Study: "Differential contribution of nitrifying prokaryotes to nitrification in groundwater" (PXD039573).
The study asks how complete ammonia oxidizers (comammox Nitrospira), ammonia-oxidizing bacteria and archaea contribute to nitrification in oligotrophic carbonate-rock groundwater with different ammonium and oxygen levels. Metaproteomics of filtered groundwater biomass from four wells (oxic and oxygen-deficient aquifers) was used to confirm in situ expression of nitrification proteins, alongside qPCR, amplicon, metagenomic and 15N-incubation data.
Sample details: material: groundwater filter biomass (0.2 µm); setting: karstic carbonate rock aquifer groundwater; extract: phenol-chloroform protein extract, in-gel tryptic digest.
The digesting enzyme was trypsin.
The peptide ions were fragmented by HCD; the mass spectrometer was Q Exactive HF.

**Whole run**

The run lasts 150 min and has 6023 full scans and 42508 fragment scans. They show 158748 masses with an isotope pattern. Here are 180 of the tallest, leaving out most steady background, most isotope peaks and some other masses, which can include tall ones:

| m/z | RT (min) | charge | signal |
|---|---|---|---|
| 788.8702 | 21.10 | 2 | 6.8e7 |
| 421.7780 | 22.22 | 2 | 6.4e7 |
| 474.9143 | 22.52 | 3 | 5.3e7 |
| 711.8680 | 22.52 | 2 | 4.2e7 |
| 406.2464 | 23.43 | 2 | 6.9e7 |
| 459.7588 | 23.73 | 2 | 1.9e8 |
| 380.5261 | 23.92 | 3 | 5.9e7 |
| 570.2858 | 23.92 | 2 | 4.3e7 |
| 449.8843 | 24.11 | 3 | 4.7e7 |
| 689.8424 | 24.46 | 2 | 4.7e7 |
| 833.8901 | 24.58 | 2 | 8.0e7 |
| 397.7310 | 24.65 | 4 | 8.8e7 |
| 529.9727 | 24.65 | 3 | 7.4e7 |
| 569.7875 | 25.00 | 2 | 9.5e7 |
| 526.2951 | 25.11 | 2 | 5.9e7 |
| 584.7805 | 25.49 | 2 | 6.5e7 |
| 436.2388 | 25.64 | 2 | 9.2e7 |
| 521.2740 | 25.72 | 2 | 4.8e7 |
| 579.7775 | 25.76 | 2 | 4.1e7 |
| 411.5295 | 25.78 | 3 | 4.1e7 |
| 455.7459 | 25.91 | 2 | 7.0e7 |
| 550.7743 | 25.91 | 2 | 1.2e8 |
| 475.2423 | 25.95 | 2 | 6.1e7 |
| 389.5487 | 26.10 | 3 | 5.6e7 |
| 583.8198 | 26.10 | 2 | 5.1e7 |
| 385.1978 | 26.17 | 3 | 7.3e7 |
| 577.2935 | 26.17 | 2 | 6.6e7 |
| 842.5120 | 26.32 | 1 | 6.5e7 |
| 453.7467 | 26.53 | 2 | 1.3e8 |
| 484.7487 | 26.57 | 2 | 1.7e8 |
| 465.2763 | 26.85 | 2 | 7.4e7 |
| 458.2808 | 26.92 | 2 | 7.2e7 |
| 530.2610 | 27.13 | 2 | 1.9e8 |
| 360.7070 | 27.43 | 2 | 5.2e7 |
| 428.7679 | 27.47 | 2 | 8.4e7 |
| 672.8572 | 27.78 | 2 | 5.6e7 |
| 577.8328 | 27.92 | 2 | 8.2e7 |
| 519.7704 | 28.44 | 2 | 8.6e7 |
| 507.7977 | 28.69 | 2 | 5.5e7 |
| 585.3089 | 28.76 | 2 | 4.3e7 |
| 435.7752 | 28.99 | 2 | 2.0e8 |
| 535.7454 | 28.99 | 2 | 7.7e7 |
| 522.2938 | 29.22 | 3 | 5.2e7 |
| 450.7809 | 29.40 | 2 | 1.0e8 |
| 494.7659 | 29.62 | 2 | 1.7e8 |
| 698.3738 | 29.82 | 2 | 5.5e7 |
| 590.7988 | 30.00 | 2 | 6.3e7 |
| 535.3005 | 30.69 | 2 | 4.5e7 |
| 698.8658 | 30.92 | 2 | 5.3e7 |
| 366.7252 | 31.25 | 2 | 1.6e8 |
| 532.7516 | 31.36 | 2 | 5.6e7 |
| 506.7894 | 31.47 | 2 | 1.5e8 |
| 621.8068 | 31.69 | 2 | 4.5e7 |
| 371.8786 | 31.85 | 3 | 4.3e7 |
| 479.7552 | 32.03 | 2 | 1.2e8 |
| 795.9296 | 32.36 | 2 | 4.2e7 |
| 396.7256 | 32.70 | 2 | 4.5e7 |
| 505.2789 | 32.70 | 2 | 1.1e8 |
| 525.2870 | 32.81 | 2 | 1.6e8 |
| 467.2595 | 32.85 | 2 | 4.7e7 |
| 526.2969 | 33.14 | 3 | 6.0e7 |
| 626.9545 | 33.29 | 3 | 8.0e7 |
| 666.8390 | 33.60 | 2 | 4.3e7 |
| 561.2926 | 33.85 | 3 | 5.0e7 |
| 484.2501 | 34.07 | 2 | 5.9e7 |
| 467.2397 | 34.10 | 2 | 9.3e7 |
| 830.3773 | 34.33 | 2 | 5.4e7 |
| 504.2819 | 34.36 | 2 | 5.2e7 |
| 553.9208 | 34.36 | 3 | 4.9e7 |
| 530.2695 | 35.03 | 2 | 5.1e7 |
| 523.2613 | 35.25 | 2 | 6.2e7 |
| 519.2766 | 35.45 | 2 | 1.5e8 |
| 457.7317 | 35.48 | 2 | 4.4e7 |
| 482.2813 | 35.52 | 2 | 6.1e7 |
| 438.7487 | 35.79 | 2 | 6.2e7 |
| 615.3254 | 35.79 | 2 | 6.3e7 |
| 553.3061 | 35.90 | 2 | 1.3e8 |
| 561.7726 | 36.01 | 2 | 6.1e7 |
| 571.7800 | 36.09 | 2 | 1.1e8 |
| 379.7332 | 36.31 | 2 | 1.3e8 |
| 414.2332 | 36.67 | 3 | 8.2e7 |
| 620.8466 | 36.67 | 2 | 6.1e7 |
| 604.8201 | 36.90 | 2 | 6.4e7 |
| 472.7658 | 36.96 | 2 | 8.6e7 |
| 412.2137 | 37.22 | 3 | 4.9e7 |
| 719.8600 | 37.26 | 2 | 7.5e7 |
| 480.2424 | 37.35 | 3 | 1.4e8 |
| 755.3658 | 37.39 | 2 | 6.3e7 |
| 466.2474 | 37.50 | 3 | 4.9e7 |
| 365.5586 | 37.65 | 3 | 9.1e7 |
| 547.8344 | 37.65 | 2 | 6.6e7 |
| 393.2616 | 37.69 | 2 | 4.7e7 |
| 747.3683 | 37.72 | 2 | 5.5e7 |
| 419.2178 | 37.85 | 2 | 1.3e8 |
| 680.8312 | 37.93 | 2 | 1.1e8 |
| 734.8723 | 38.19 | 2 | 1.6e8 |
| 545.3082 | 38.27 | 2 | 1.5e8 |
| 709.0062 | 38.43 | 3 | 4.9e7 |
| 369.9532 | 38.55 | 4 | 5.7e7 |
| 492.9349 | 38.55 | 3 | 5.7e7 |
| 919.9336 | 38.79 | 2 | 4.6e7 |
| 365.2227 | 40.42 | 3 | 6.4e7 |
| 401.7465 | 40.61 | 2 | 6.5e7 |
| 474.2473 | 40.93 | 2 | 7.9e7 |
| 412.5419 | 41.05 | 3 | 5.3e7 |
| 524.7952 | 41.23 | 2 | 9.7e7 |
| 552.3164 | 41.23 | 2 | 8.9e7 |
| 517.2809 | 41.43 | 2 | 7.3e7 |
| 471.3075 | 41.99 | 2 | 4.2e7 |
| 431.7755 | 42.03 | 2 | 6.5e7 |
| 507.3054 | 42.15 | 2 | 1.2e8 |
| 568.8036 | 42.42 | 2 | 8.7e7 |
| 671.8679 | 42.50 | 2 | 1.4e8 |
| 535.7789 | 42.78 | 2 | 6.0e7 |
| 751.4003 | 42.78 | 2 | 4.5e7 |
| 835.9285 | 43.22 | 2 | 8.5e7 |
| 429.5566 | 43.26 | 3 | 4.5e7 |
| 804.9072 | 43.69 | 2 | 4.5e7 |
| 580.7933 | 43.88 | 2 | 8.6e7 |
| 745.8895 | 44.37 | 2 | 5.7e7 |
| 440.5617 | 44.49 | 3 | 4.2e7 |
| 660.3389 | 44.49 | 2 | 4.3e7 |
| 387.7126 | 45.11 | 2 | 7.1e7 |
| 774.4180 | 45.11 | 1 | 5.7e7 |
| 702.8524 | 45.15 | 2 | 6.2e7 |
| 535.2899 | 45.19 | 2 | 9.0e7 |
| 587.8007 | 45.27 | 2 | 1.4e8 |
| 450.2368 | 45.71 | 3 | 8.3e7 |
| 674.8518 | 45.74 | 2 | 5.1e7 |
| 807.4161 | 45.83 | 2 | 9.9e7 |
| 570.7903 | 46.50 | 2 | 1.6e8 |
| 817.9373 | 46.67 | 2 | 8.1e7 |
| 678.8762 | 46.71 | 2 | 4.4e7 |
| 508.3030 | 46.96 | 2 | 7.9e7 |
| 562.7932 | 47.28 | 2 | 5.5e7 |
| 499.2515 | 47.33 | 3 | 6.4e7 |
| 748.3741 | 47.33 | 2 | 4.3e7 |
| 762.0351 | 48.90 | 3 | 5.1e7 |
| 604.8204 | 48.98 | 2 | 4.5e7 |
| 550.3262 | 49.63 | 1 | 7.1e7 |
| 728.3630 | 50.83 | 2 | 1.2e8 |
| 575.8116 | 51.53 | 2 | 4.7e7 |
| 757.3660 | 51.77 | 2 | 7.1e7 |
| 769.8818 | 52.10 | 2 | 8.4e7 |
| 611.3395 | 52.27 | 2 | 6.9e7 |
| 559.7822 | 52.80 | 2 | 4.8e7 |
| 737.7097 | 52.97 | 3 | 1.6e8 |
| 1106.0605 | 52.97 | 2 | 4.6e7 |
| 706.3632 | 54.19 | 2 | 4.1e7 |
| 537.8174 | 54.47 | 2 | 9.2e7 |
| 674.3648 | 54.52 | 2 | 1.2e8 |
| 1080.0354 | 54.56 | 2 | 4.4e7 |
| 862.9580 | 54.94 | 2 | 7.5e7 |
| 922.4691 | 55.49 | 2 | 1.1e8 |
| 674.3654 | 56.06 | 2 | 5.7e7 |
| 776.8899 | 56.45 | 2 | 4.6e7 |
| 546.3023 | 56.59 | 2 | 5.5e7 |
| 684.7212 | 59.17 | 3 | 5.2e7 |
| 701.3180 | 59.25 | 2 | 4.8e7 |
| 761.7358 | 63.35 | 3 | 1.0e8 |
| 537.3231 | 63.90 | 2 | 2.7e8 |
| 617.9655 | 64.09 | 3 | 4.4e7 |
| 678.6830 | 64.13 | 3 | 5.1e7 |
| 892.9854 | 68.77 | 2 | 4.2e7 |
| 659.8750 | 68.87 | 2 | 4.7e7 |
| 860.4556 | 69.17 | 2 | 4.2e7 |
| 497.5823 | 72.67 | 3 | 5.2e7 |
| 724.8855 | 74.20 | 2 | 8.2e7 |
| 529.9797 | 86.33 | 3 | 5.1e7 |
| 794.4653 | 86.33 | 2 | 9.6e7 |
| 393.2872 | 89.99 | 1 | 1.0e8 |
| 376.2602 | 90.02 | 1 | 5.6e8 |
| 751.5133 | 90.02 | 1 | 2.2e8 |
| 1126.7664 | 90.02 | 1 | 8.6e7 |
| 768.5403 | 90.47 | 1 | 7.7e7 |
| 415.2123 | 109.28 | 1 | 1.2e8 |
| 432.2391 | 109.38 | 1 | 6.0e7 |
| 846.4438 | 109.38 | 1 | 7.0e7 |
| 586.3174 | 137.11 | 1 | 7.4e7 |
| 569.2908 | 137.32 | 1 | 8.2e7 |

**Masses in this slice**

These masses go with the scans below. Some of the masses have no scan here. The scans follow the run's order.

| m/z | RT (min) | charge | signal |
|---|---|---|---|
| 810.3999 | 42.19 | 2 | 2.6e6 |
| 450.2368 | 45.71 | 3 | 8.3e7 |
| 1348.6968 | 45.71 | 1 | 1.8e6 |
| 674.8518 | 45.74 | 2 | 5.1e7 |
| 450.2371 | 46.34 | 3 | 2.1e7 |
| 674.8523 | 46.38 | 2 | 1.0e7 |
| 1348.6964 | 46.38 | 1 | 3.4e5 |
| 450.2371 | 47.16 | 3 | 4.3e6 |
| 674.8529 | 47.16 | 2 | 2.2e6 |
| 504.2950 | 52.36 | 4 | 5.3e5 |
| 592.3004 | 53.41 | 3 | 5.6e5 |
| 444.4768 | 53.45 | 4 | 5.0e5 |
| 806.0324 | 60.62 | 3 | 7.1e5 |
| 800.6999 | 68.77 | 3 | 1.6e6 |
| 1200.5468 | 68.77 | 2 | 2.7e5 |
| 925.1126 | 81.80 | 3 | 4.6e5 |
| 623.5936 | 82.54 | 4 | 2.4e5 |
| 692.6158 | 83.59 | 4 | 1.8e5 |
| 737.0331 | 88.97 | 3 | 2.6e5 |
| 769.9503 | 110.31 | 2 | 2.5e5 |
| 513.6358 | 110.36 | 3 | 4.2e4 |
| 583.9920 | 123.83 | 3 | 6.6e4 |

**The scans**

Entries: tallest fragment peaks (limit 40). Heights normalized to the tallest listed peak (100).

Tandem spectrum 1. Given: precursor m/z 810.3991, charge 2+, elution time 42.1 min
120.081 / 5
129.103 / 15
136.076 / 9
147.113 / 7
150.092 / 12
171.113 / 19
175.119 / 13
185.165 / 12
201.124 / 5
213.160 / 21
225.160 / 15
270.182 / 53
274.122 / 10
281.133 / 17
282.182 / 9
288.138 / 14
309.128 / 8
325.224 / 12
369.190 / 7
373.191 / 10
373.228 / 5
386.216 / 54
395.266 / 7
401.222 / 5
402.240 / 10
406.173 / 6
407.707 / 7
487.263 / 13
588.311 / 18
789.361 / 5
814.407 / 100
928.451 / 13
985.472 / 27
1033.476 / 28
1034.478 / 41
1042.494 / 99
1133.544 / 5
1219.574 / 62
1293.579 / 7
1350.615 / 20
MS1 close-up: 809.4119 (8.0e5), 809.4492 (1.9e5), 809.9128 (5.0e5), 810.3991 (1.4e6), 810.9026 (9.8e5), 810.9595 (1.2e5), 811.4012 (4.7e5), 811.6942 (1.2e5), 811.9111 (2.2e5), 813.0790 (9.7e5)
Best candidate: unidentified

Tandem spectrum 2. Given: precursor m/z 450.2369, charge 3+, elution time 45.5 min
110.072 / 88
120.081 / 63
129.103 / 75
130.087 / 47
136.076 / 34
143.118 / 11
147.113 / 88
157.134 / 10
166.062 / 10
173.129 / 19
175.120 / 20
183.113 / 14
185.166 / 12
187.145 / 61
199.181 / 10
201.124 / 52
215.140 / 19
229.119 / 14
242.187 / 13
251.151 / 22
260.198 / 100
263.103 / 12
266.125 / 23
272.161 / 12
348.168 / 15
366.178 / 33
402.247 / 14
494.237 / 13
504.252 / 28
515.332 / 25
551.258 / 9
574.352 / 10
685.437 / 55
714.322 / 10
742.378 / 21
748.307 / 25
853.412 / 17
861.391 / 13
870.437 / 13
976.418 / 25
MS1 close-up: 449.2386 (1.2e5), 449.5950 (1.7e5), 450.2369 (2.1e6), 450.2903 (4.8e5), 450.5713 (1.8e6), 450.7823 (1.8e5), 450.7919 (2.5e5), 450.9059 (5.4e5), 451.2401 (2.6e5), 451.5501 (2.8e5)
Best candidate: LDIHQGYFDLK
Match confidence: high
Fragment annotation:
- Imm-H, 110.072
- Imm-F, 120.081
- y1-H2O, 129.103
- y1-NH3, 130.087
- Imm-Y, 136.076
- y1, 147.113
- a2, 201.124
- b2, 229.119
- y2-H2O, 242.187
- int(IH), 251.151
- y2, 260.198
- int(FD), 263.103
- int(HQ), 266.125
- int(DIH), 366.178
- int(DIHQ), 494.237
- y8 2+, 504.252
- y6, 742.378
- y7-NH3, 853.412
- y7, 870.437

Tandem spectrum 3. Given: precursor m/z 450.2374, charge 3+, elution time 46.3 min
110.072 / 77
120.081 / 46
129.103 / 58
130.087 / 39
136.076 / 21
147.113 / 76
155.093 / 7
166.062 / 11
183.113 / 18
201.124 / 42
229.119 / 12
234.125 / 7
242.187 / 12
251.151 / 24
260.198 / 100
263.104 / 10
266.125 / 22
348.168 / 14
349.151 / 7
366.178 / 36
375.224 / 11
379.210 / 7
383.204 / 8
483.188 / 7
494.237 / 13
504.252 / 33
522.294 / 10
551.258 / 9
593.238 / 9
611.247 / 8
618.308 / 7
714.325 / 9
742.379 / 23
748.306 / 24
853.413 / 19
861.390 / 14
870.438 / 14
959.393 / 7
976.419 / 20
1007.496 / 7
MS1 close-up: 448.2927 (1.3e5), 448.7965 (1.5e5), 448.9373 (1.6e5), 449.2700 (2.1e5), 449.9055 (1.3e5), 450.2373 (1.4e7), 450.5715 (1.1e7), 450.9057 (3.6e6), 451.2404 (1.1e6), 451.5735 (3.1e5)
Same precursor as scan 2. Recurring here: that scan's b2, y1, y2, y6, y7 and y8 2+.
Best candidate: LDIHQGYFDLK
Match confidence: high
Fragment annotation:
- Imm-H, 110.072
- Imm-F, 120.081
- y1-H2O, 129.103
- y1-NH3, 130.087
- Imm-Y, 136.076
- y1, 147.113
- a2, 201.124
- b2, 229.119
- y2-H2O, 242.187
- int(IH), 251.151
- y2, 260.198
- int(FD), 263.104
- int(HQ), 266.125
- int(QGY), 349.151
- int(DIH), 366.178
- y3, 375.224
- int(IHQ), 379.210
- int(GYFD), 483.188
- int(DIHQ), 494.237
- y8 2+, 504.252
- y4, 522.294
- y10 2+, 618.308
- y6, 742.379
- y7-NH3, 853.413
- y7, 870.438
- y8, 1007.496

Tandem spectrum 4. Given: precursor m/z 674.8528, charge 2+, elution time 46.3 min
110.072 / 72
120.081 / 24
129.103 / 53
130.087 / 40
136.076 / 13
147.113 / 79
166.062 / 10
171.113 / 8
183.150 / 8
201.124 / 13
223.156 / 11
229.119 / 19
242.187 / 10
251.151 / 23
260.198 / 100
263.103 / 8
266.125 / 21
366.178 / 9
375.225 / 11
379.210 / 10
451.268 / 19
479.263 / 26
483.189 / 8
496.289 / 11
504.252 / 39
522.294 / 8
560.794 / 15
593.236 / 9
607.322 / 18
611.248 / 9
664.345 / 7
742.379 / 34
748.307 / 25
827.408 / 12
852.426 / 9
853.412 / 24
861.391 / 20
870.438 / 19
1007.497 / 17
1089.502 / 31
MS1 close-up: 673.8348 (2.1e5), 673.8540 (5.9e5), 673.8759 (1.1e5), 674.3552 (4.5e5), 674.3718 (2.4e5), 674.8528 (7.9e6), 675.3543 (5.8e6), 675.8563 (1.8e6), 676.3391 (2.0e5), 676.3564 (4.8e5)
The same neutral mass as scan 3, at another charge and at about the same time. Shared peaks include that scan's y1, y2, y3, y4, y6, y7, y8 and y8 2+.
Best candidate: LDIHQGYFDLK
Match confidence: high
Fragment annotation:
- Imm-H, 110.072
- Imm-F, 120.081
- y1-H2O, 129.103
- y1-NH3, 130.087
- Imm-Y, 136.076
- y1, 147.113
- a2, 201.124
- int(IH-CO), 223.156
- b2, 229.119
- y2-H2O, 242.187
- int(IH), 251.151
- y2, 260.198
- int(FD), 263.103
- int(HQ), 266.125
- int(DIH), 366.178
- y3, 375.225
- int(IHQ), 379.210
- a4, 451.268
- b4, 479.263
- int(GYFD), 483.189
- y8 2+, 504.252
- y4, 522.294
- y9 2+, 560.794
- b5, 607.322
- b6, 664.345
- y6, 742.379
- b7, 827.408
- y7-H2O, 852.426
- y7-NH3, 853.412
- y7, 870.438
- y8, 1007.497
- b9, 1089.502

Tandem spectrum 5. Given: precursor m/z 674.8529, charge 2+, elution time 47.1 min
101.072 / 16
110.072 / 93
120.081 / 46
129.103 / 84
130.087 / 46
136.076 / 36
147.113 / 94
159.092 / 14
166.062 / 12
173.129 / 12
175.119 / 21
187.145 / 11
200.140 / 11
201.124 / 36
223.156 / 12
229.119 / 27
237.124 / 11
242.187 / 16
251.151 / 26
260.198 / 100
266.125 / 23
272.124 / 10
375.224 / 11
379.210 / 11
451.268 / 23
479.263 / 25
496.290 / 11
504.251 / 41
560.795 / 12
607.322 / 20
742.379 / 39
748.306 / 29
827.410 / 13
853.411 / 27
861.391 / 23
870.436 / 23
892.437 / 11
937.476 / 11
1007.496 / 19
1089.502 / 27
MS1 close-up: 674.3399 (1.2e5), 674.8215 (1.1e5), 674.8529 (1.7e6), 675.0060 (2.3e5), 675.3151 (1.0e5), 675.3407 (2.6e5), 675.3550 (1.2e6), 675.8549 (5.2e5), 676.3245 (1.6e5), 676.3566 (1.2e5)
Same precursor as scan 4. Shared peaks include scan 4's y1, y2, y3, y6, y7, y8, y8 2+ and y9 2+.
Best candidate: LDIHQGYFDLK
Match confidence: high
Fragment annotation:
- Imm-Q, 101.072
- Imm-H, 110.072
- Imm-F, 120.081
- y1-H2O, 129.103
- y1-NH3, 130.087
- Imm-Y, 136.076
- y1, 147.113
- a2, 201.124
- int(IH-CO), 223.156
- b2, 229.119
- y2-H2O, 242.187
- int(IH), 251.151
- y2, 260.198
- int(HQ), 266.125
- y3, 375.224
- int(IHQ), 379.210
- a4, 451.268
- b4, 479.263
- y8 2+, 504.251
- y9 2+, 560.795
- b5, 607.322
- y6, 742.379
- b7, 827.410
- y7-NH3, 853.411
- y7, 870.436
- y8, 1007.496
- b9, 1089.502

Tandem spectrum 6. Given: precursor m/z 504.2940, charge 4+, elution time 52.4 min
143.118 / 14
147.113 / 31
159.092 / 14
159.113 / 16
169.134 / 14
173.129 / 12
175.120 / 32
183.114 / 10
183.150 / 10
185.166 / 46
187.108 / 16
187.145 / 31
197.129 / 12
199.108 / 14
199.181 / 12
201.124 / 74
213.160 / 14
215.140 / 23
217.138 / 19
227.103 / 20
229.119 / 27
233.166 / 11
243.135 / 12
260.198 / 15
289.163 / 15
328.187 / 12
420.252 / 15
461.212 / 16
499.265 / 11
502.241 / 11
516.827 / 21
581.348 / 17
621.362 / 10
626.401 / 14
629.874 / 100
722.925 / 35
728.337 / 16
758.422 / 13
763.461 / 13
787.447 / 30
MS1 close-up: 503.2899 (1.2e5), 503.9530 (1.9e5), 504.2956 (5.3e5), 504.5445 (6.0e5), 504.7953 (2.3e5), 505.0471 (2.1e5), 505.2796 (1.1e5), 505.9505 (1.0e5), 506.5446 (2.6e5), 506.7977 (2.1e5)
Best candidate: LVDLQ(deam)SVPELHRPIIQR
Match confidence: fairly high
Fragment annotation:
- int(SV-CO), 159.113
- int(VP-CO), 169.134
- y1, 175.120
- a2, 185.166
- int(SV), 187.108
- int(VP), 197.129
- int(PE-CO), 199.108
- int(DL-CO), 201.124
- b2, 213.160
- int(LQ(deam)-CO), 215.140
- int(PE), 227.103
- int(DL), 229.119
- int(LQ(deam)), 243.135
- b3, 328.187
- y10 3+, 420.252
- y8 2+, 516.827
- y9 2+, 581.348
- y10-NH3 2+, 621.362
- y5, 626.401
- y10 2+, 629.874
- y12 2+, 722.925
- y13 2+, 787.447

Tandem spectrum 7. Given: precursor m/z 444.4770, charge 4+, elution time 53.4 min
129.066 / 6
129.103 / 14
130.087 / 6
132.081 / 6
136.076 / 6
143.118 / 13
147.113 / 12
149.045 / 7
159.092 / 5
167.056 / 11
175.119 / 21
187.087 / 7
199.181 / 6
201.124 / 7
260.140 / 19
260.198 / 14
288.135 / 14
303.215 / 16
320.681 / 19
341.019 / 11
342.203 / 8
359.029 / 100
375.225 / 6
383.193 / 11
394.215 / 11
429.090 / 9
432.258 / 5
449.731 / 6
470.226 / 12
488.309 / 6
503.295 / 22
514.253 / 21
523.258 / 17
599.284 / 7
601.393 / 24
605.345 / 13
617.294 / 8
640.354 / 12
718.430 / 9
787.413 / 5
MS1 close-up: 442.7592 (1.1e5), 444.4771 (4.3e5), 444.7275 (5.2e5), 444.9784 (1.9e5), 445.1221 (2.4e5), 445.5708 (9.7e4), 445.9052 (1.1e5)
Best candidate: SPGIDFIEEFHAEKR
Match confidence: high
Fragment annotation:
- y1, 175.119
- y2, 303.215
- y5 2+, 320.681
- int(PGID), 383.193
- y6 2+, 394.215
- y3, 432.258
- y7-H2O 2+, 449.731
- b5, 470.226
- y4, 503.295
- y8-H2O 2+, 514.253
- y8 2+, 523.258
- b6-H2O, 599.284
- b6, 617.294
- y5, 640.354

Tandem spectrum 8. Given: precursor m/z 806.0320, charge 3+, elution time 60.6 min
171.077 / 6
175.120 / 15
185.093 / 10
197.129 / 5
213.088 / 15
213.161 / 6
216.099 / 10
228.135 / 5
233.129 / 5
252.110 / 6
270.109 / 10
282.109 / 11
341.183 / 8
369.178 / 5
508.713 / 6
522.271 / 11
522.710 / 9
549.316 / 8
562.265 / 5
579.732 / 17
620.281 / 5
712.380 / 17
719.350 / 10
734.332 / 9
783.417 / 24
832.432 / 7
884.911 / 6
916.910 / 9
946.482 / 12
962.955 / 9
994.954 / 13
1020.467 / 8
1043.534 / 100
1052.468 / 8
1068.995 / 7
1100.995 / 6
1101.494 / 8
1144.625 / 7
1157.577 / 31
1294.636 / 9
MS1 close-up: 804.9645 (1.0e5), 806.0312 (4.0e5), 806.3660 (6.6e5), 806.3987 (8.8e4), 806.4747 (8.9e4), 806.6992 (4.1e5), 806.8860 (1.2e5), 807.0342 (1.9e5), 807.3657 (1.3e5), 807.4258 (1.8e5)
Best candidate: AGSPDGVM(ox)DEFHNPYAYNLFR
Match confidence: high
Fragment annotation:
- y1, 175.120
- int(SP), 185.093
- int(PD), 213.088
- b3, 216.099
- int(NL), 228.135
- int(HN), 252.110
- int(PDG), 270.109
- int(PDGV), 369.178
- y8 2+, 522.271
- y4, 549.316
- y5, 712.380
- y18 3+, 734.332
- y6, 783.417
- y14-CH4SO 2+, 884.911
- y14 2+, 916.910
- y7, 946.482
- y16-CH4SO 2+, 962.955
- y16 2+, 994.954
- y17-CH4SO 2+, 1020.467
- y8, 1043.534
- y17 2+, 1052.468
- y18-CH4SO 2+, 1068.995
- y18 2+, 1100.995
- y18 2+ 13C, 1101.494
- y9, 1157.577
- y10, 1294.636

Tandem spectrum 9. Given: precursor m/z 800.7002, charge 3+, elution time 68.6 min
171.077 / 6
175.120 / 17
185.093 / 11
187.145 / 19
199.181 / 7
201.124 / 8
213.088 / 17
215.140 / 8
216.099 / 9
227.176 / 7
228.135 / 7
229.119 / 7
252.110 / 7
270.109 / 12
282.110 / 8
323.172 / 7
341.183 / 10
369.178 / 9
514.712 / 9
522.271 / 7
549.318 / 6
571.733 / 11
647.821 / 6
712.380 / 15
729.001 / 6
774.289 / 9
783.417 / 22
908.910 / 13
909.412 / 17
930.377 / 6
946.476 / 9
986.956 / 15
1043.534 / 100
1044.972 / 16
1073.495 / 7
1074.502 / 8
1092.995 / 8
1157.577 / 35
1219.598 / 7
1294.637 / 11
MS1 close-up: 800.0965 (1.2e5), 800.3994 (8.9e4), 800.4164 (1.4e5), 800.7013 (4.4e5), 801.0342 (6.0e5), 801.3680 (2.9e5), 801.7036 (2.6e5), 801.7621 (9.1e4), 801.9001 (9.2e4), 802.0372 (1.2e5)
Relative to scan 8, this peptide measures about 16.00 Da lighter. Recurring here: scan 8's y4, y5, y6, y7, y8, y8 2+, y9 and y10. Moved by the same mass, divided by the ion's charge: scan 8's y14 2+ to 908.910, y16 2+ to 986.956, y18 2+ to 1092.995, y18 3+ to 729.001.
Best candidate: AGSPDGVMDEFHNPYAYNLFR
Match confidence: high
Fragment annotation:
- y1, 175.120
- int(SP), 185.093
- int(PD), 213.088
- b3, 216.099
- int(NL), 228.135
- int(HN), 252.110
- int(PDG), 270.109
- int(PDGV), 369.178
- y8 2+, 522.271
- y4, 549.318
- y10 2+, 647.821
- y5, 712.380
- y18 3+, 729.001
- y6, 783.417
- y14 2+, 908.910
- y14 2+ 13C, 909.412
- y7, 946.476
- y16 2+, 986.956
- y8, 1043.534
- y18 2+, 1092.995
- y9, 1157.577
- y10, 1294.637

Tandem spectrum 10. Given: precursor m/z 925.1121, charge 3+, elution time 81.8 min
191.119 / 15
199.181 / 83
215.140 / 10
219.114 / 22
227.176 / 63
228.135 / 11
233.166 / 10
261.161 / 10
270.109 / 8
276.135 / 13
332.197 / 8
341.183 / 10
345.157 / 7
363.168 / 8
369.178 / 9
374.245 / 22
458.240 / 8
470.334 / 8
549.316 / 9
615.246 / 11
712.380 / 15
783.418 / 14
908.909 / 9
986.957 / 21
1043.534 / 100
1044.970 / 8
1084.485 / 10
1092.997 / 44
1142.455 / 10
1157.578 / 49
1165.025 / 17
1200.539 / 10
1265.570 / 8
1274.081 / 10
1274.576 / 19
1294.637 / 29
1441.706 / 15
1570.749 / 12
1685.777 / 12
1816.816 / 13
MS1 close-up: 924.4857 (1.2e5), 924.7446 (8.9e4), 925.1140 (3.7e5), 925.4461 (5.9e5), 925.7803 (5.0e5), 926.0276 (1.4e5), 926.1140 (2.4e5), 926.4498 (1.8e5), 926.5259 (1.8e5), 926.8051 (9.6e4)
Compared with scan 9, this peptide measures about 373.24 Da heavier. Shared peaks include scan 9's y5, y6, y8, y9, y10, y14 2+, y16 2+ and y18 2+.
Best candidate: IIFAGSPDGVMDEFHNPYAYNLFR
Match confidence: high
Fragment annotation:
- int(FA-CO), 191.119
- a2, 199.181
- int(FA), 219.114
- b2, 227.176
- int(NL), 228.135
- int(IF-CO), 233.166
- int(IF), 261.161
- int(PDG), 270.109
- int(FAG), 276.135
- int(IFA), 332.197
- int(FAGS), 363.168
- int(PDGV), 369.178
- b3, 374.245
- y4, 549.316
- int(PDGVMD), 615.246
- y5, 712.380
- y6, 783.418
- y14 2+, 908.909
- y16 2+, 986.957
- y8, 1043.534
- y18-NH3 2+, 1084.485
- y18 2+, 1092.997
- y9, 1157.578
- y20 2+, 1165.025
- y21 2+, 1200.539
- y22-NH3 2+, 1265.570
- y22 2+, 1274.081
- y22 2+ 13C, 1274.576
- y10, 1294.637
- y11, 1441.706
- y12, 1570.749
- y13, 1685.777
- y14, 1816.816

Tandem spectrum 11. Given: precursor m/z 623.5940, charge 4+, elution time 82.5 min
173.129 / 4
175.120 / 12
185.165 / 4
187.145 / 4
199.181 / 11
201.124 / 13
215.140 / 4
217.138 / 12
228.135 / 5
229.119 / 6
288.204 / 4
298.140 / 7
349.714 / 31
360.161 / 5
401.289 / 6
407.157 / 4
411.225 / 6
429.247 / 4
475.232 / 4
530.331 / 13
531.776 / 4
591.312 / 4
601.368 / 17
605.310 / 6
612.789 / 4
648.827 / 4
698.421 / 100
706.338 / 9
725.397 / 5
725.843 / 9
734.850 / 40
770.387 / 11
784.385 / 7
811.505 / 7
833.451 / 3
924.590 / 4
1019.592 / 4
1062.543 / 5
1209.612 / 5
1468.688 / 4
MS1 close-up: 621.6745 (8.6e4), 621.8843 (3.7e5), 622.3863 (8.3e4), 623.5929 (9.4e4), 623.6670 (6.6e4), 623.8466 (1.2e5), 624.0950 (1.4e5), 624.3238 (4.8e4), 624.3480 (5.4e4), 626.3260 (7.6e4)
Best candidate: MIDLHTHTLFSDGVLLPAELIR
Match confidence: high
Fragment annotation:
- y1, 175.120
- int(TL-CO), 187.145
- int(ID-CO), 201.124
- int(TL), 215.140
- a2, 217.138
- int(ID), 229.119
- y2, 288.204
- int(PAE), 298.140
- y6 2+, 349.714
- b3, 360.161
- y3, 401.289
- int(FSDG), 407.157
- int(LPAE), 411.225
- b8 2+, 475.232
- y4, 530.331
- b9 2+, 531.776
- y5, 601.368
- b10 2+, 605.310
- b11 2+, 648.827
- y6, 698.421
- b12 2+, 706.338
- b13-H2O 2+, 725.843
- b13 2+, 734.850
- b14 2+, 784.385
- y7, 811.505
- y8, 924.590
- b9, 1062.543
- b10, 1209.612
- b13, 1468.688

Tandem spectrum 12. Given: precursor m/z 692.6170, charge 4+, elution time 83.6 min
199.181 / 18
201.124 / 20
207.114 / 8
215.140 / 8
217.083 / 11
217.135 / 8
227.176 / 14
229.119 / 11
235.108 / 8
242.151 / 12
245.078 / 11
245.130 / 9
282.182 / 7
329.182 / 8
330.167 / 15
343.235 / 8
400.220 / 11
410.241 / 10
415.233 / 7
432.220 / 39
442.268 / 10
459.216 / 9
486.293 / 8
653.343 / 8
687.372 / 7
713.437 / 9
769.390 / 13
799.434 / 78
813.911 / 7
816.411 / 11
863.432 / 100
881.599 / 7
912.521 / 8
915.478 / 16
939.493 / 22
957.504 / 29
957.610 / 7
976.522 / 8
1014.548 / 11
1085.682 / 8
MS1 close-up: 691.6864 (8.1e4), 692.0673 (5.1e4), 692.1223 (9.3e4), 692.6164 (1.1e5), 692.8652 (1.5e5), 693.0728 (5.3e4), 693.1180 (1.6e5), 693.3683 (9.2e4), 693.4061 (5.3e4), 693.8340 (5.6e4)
Best candidate: unidentified

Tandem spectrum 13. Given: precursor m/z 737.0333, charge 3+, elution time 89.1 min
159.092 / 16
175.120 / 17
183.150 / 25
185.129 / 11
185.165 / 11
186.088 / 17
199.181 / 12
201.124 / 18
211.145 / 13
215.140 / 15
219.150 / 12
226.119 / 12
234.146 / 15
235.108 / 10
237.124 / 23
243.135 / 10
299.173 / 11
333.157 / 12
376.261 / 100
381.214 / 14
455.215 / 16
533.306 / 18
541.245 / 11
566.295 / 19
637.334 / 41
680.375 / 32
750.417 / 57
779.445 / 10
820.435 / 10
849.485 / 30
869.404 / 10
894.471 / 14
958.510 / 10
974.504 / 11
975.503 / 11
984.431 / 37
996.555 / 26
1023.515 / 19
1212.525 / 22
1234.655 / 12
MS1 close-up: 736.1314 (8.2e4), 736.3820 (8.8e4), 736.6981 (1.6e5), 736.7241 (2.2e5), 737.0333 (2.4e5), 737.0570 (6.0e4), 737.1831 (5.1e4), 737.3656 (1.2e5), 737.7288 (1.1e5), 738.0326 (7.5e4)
Best candidate: TYDKFDVDPMFVIANAFSK at M+1
Match confidence: high
Fragment annotation:
- y2, 234.146
- a2, 237.124
- int(IAN), 299.173
- int(NAF), 333.157
- y3, 381.214
- b9 2+, 541.245
- y5, 566.295
- y6, 637.334
- y7, 750.417
- y8, 849.485
- b7, 869.404
- b8, 984.431
- y9, 996.555
- b10, 1212.525

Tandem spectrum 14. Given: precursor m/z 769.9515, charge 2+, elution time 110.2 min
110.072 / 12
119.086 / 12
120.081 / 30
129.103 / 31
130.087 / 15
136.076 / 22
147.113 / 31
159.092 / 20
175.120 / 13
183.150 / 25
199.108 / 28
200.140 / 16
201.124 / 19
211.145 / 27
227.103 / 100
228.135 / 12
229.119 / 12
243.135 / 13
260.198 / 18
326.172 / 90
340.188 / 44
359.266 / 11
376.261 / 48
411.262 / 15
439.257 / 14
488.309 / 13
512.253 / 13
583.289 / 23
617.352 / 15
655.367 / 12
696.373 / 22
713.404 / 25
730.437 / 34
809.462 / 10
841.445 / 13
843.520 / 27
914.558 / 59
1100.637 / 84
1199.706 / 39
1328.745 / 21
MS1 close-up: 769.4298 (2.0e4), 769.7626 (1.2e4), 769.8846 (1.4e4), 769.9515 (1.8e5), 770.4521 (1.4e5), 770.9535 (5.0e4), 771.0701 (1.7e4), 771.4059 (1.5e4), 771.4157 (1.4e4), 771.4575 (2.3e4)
Best candidate: IPEVWAILEEVIK
Match confidence: high
Fragment annotation:
- y1-H2O, 129.103
- y1-NH3, 130.087
- y1, 147.113
- Imm-W, 159.092
- a2, 183.150
- int(PE-CO), 199.108
- int(EV-CO), 201.124
- b2, 211.145
- int(PE), 227.103
- int(EV), 229.119
- int(LE), 243.135
- y2, 260.198
- int(PEV), 326.172
- b3, 340.188
- y3, 359.266
- a4, 411.262
- b4, 439.257
- y4, 488.309
- int(PEVW), 512.253
- int(PEVWA), 583.289
- y5, 617.352
- b6, 696.373
- y12 2+, 713.404
- y6, 730.437
- b7, 809.462
- y7, 843.520
- y8, 914.558
- y9, 1100.637
- y10, 1199.706
- y11, 1328.745

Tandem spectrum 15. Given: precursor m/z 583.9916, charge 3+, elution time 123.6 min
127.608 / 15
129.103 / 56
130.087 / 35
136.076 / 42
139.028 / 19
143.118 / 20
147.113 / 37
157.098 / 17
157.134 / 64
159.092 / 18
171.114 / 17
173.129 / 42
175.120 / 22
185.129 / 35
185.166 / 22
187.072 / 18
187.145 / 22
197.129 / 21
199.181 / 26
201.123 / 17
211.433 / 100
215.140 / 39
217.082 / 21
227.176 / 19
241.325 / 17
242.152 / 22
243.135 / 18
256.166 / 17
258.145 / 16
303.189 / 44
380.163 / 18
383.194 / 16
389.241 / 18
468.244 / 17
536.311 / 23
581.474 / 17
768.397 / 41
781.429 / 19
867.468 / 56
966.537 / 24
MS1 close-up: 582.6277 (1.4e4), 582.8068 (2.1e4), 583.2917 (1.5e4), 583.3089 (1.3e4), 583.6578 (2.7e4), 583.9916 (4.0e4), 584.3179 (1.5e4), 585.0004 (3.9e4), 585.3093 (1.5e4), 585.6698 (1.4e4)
Best candidate: ALADELAVVVTMFLEK at M+1
Match confidence: high
Fragment annotation:
- y1-H2O, 129.103
- y1-NH3, 130.087
- y1, 147.113
- a2, 157.134
- b2, 185.129
- b3, 256.166
- y2-H2O, 258.145
- int(TMF), 380.163
- y3, 389.241
- y4, 536.311
- y6, 768.397
- y7, 867.468
- y8, 966.537

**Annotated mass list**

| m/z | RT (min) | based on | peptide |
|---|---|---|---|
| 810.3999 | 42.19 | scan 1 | unknown |
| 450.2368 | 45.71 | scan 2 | LDIHQGYFDLK |
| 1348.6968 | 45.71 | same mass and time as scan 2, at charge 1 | LDIHQGYFDLK |
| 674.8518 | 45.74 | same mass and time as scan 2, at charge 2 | LDIHQGYFDLK |
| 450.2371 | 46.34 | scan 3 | LDIHQGYFDLK |
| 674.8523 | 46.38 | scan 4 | LDIHQGYFDLK |
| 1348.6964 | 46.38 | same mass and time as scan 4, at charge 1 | LDIHQGYFDLK |
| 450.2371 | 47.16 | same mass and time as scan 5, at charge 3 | LDIHQGYFDLK |
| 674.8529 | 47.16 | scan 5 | LDIHQGYFDLK |
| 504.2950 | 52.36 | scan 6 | LVDLQ(deam)SVPELHRPIIQR |
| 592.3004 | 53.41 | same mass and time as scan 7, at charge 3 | SPGIDFIEEFHAEKR |
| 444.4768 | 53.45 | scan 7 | SPGIDFIEEFHAEKR |
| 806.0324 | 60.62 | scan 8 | AGSPDGVM(ox)DEFHNPYAYNLFR |
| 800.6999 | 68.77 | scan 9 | AGSPDGVMDEFHNPYAYNLFR |
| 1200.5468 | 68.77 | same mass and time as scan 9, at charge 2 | AGSPDGVMDEFHNPYAYNLFR |
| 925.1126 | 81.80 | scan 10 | IIFAGSPDGVMDEFHNPYAYNLFR |
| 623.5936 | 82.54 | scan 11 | MIDLHTHTLFSDGVLLPAELIR |
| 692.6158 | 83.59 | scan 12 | unknown |
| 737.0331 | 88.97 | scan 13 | TYDKFDVDPMFVIANAFSK at M+1 |
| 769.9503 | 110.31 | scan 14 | IPEVWAILEEVIK |
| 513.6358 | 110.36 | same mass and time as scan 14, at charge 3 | IPEVWAILEEVIK |
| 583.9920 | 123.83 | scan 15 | ALADELAVVVTMFLEK at M+1 |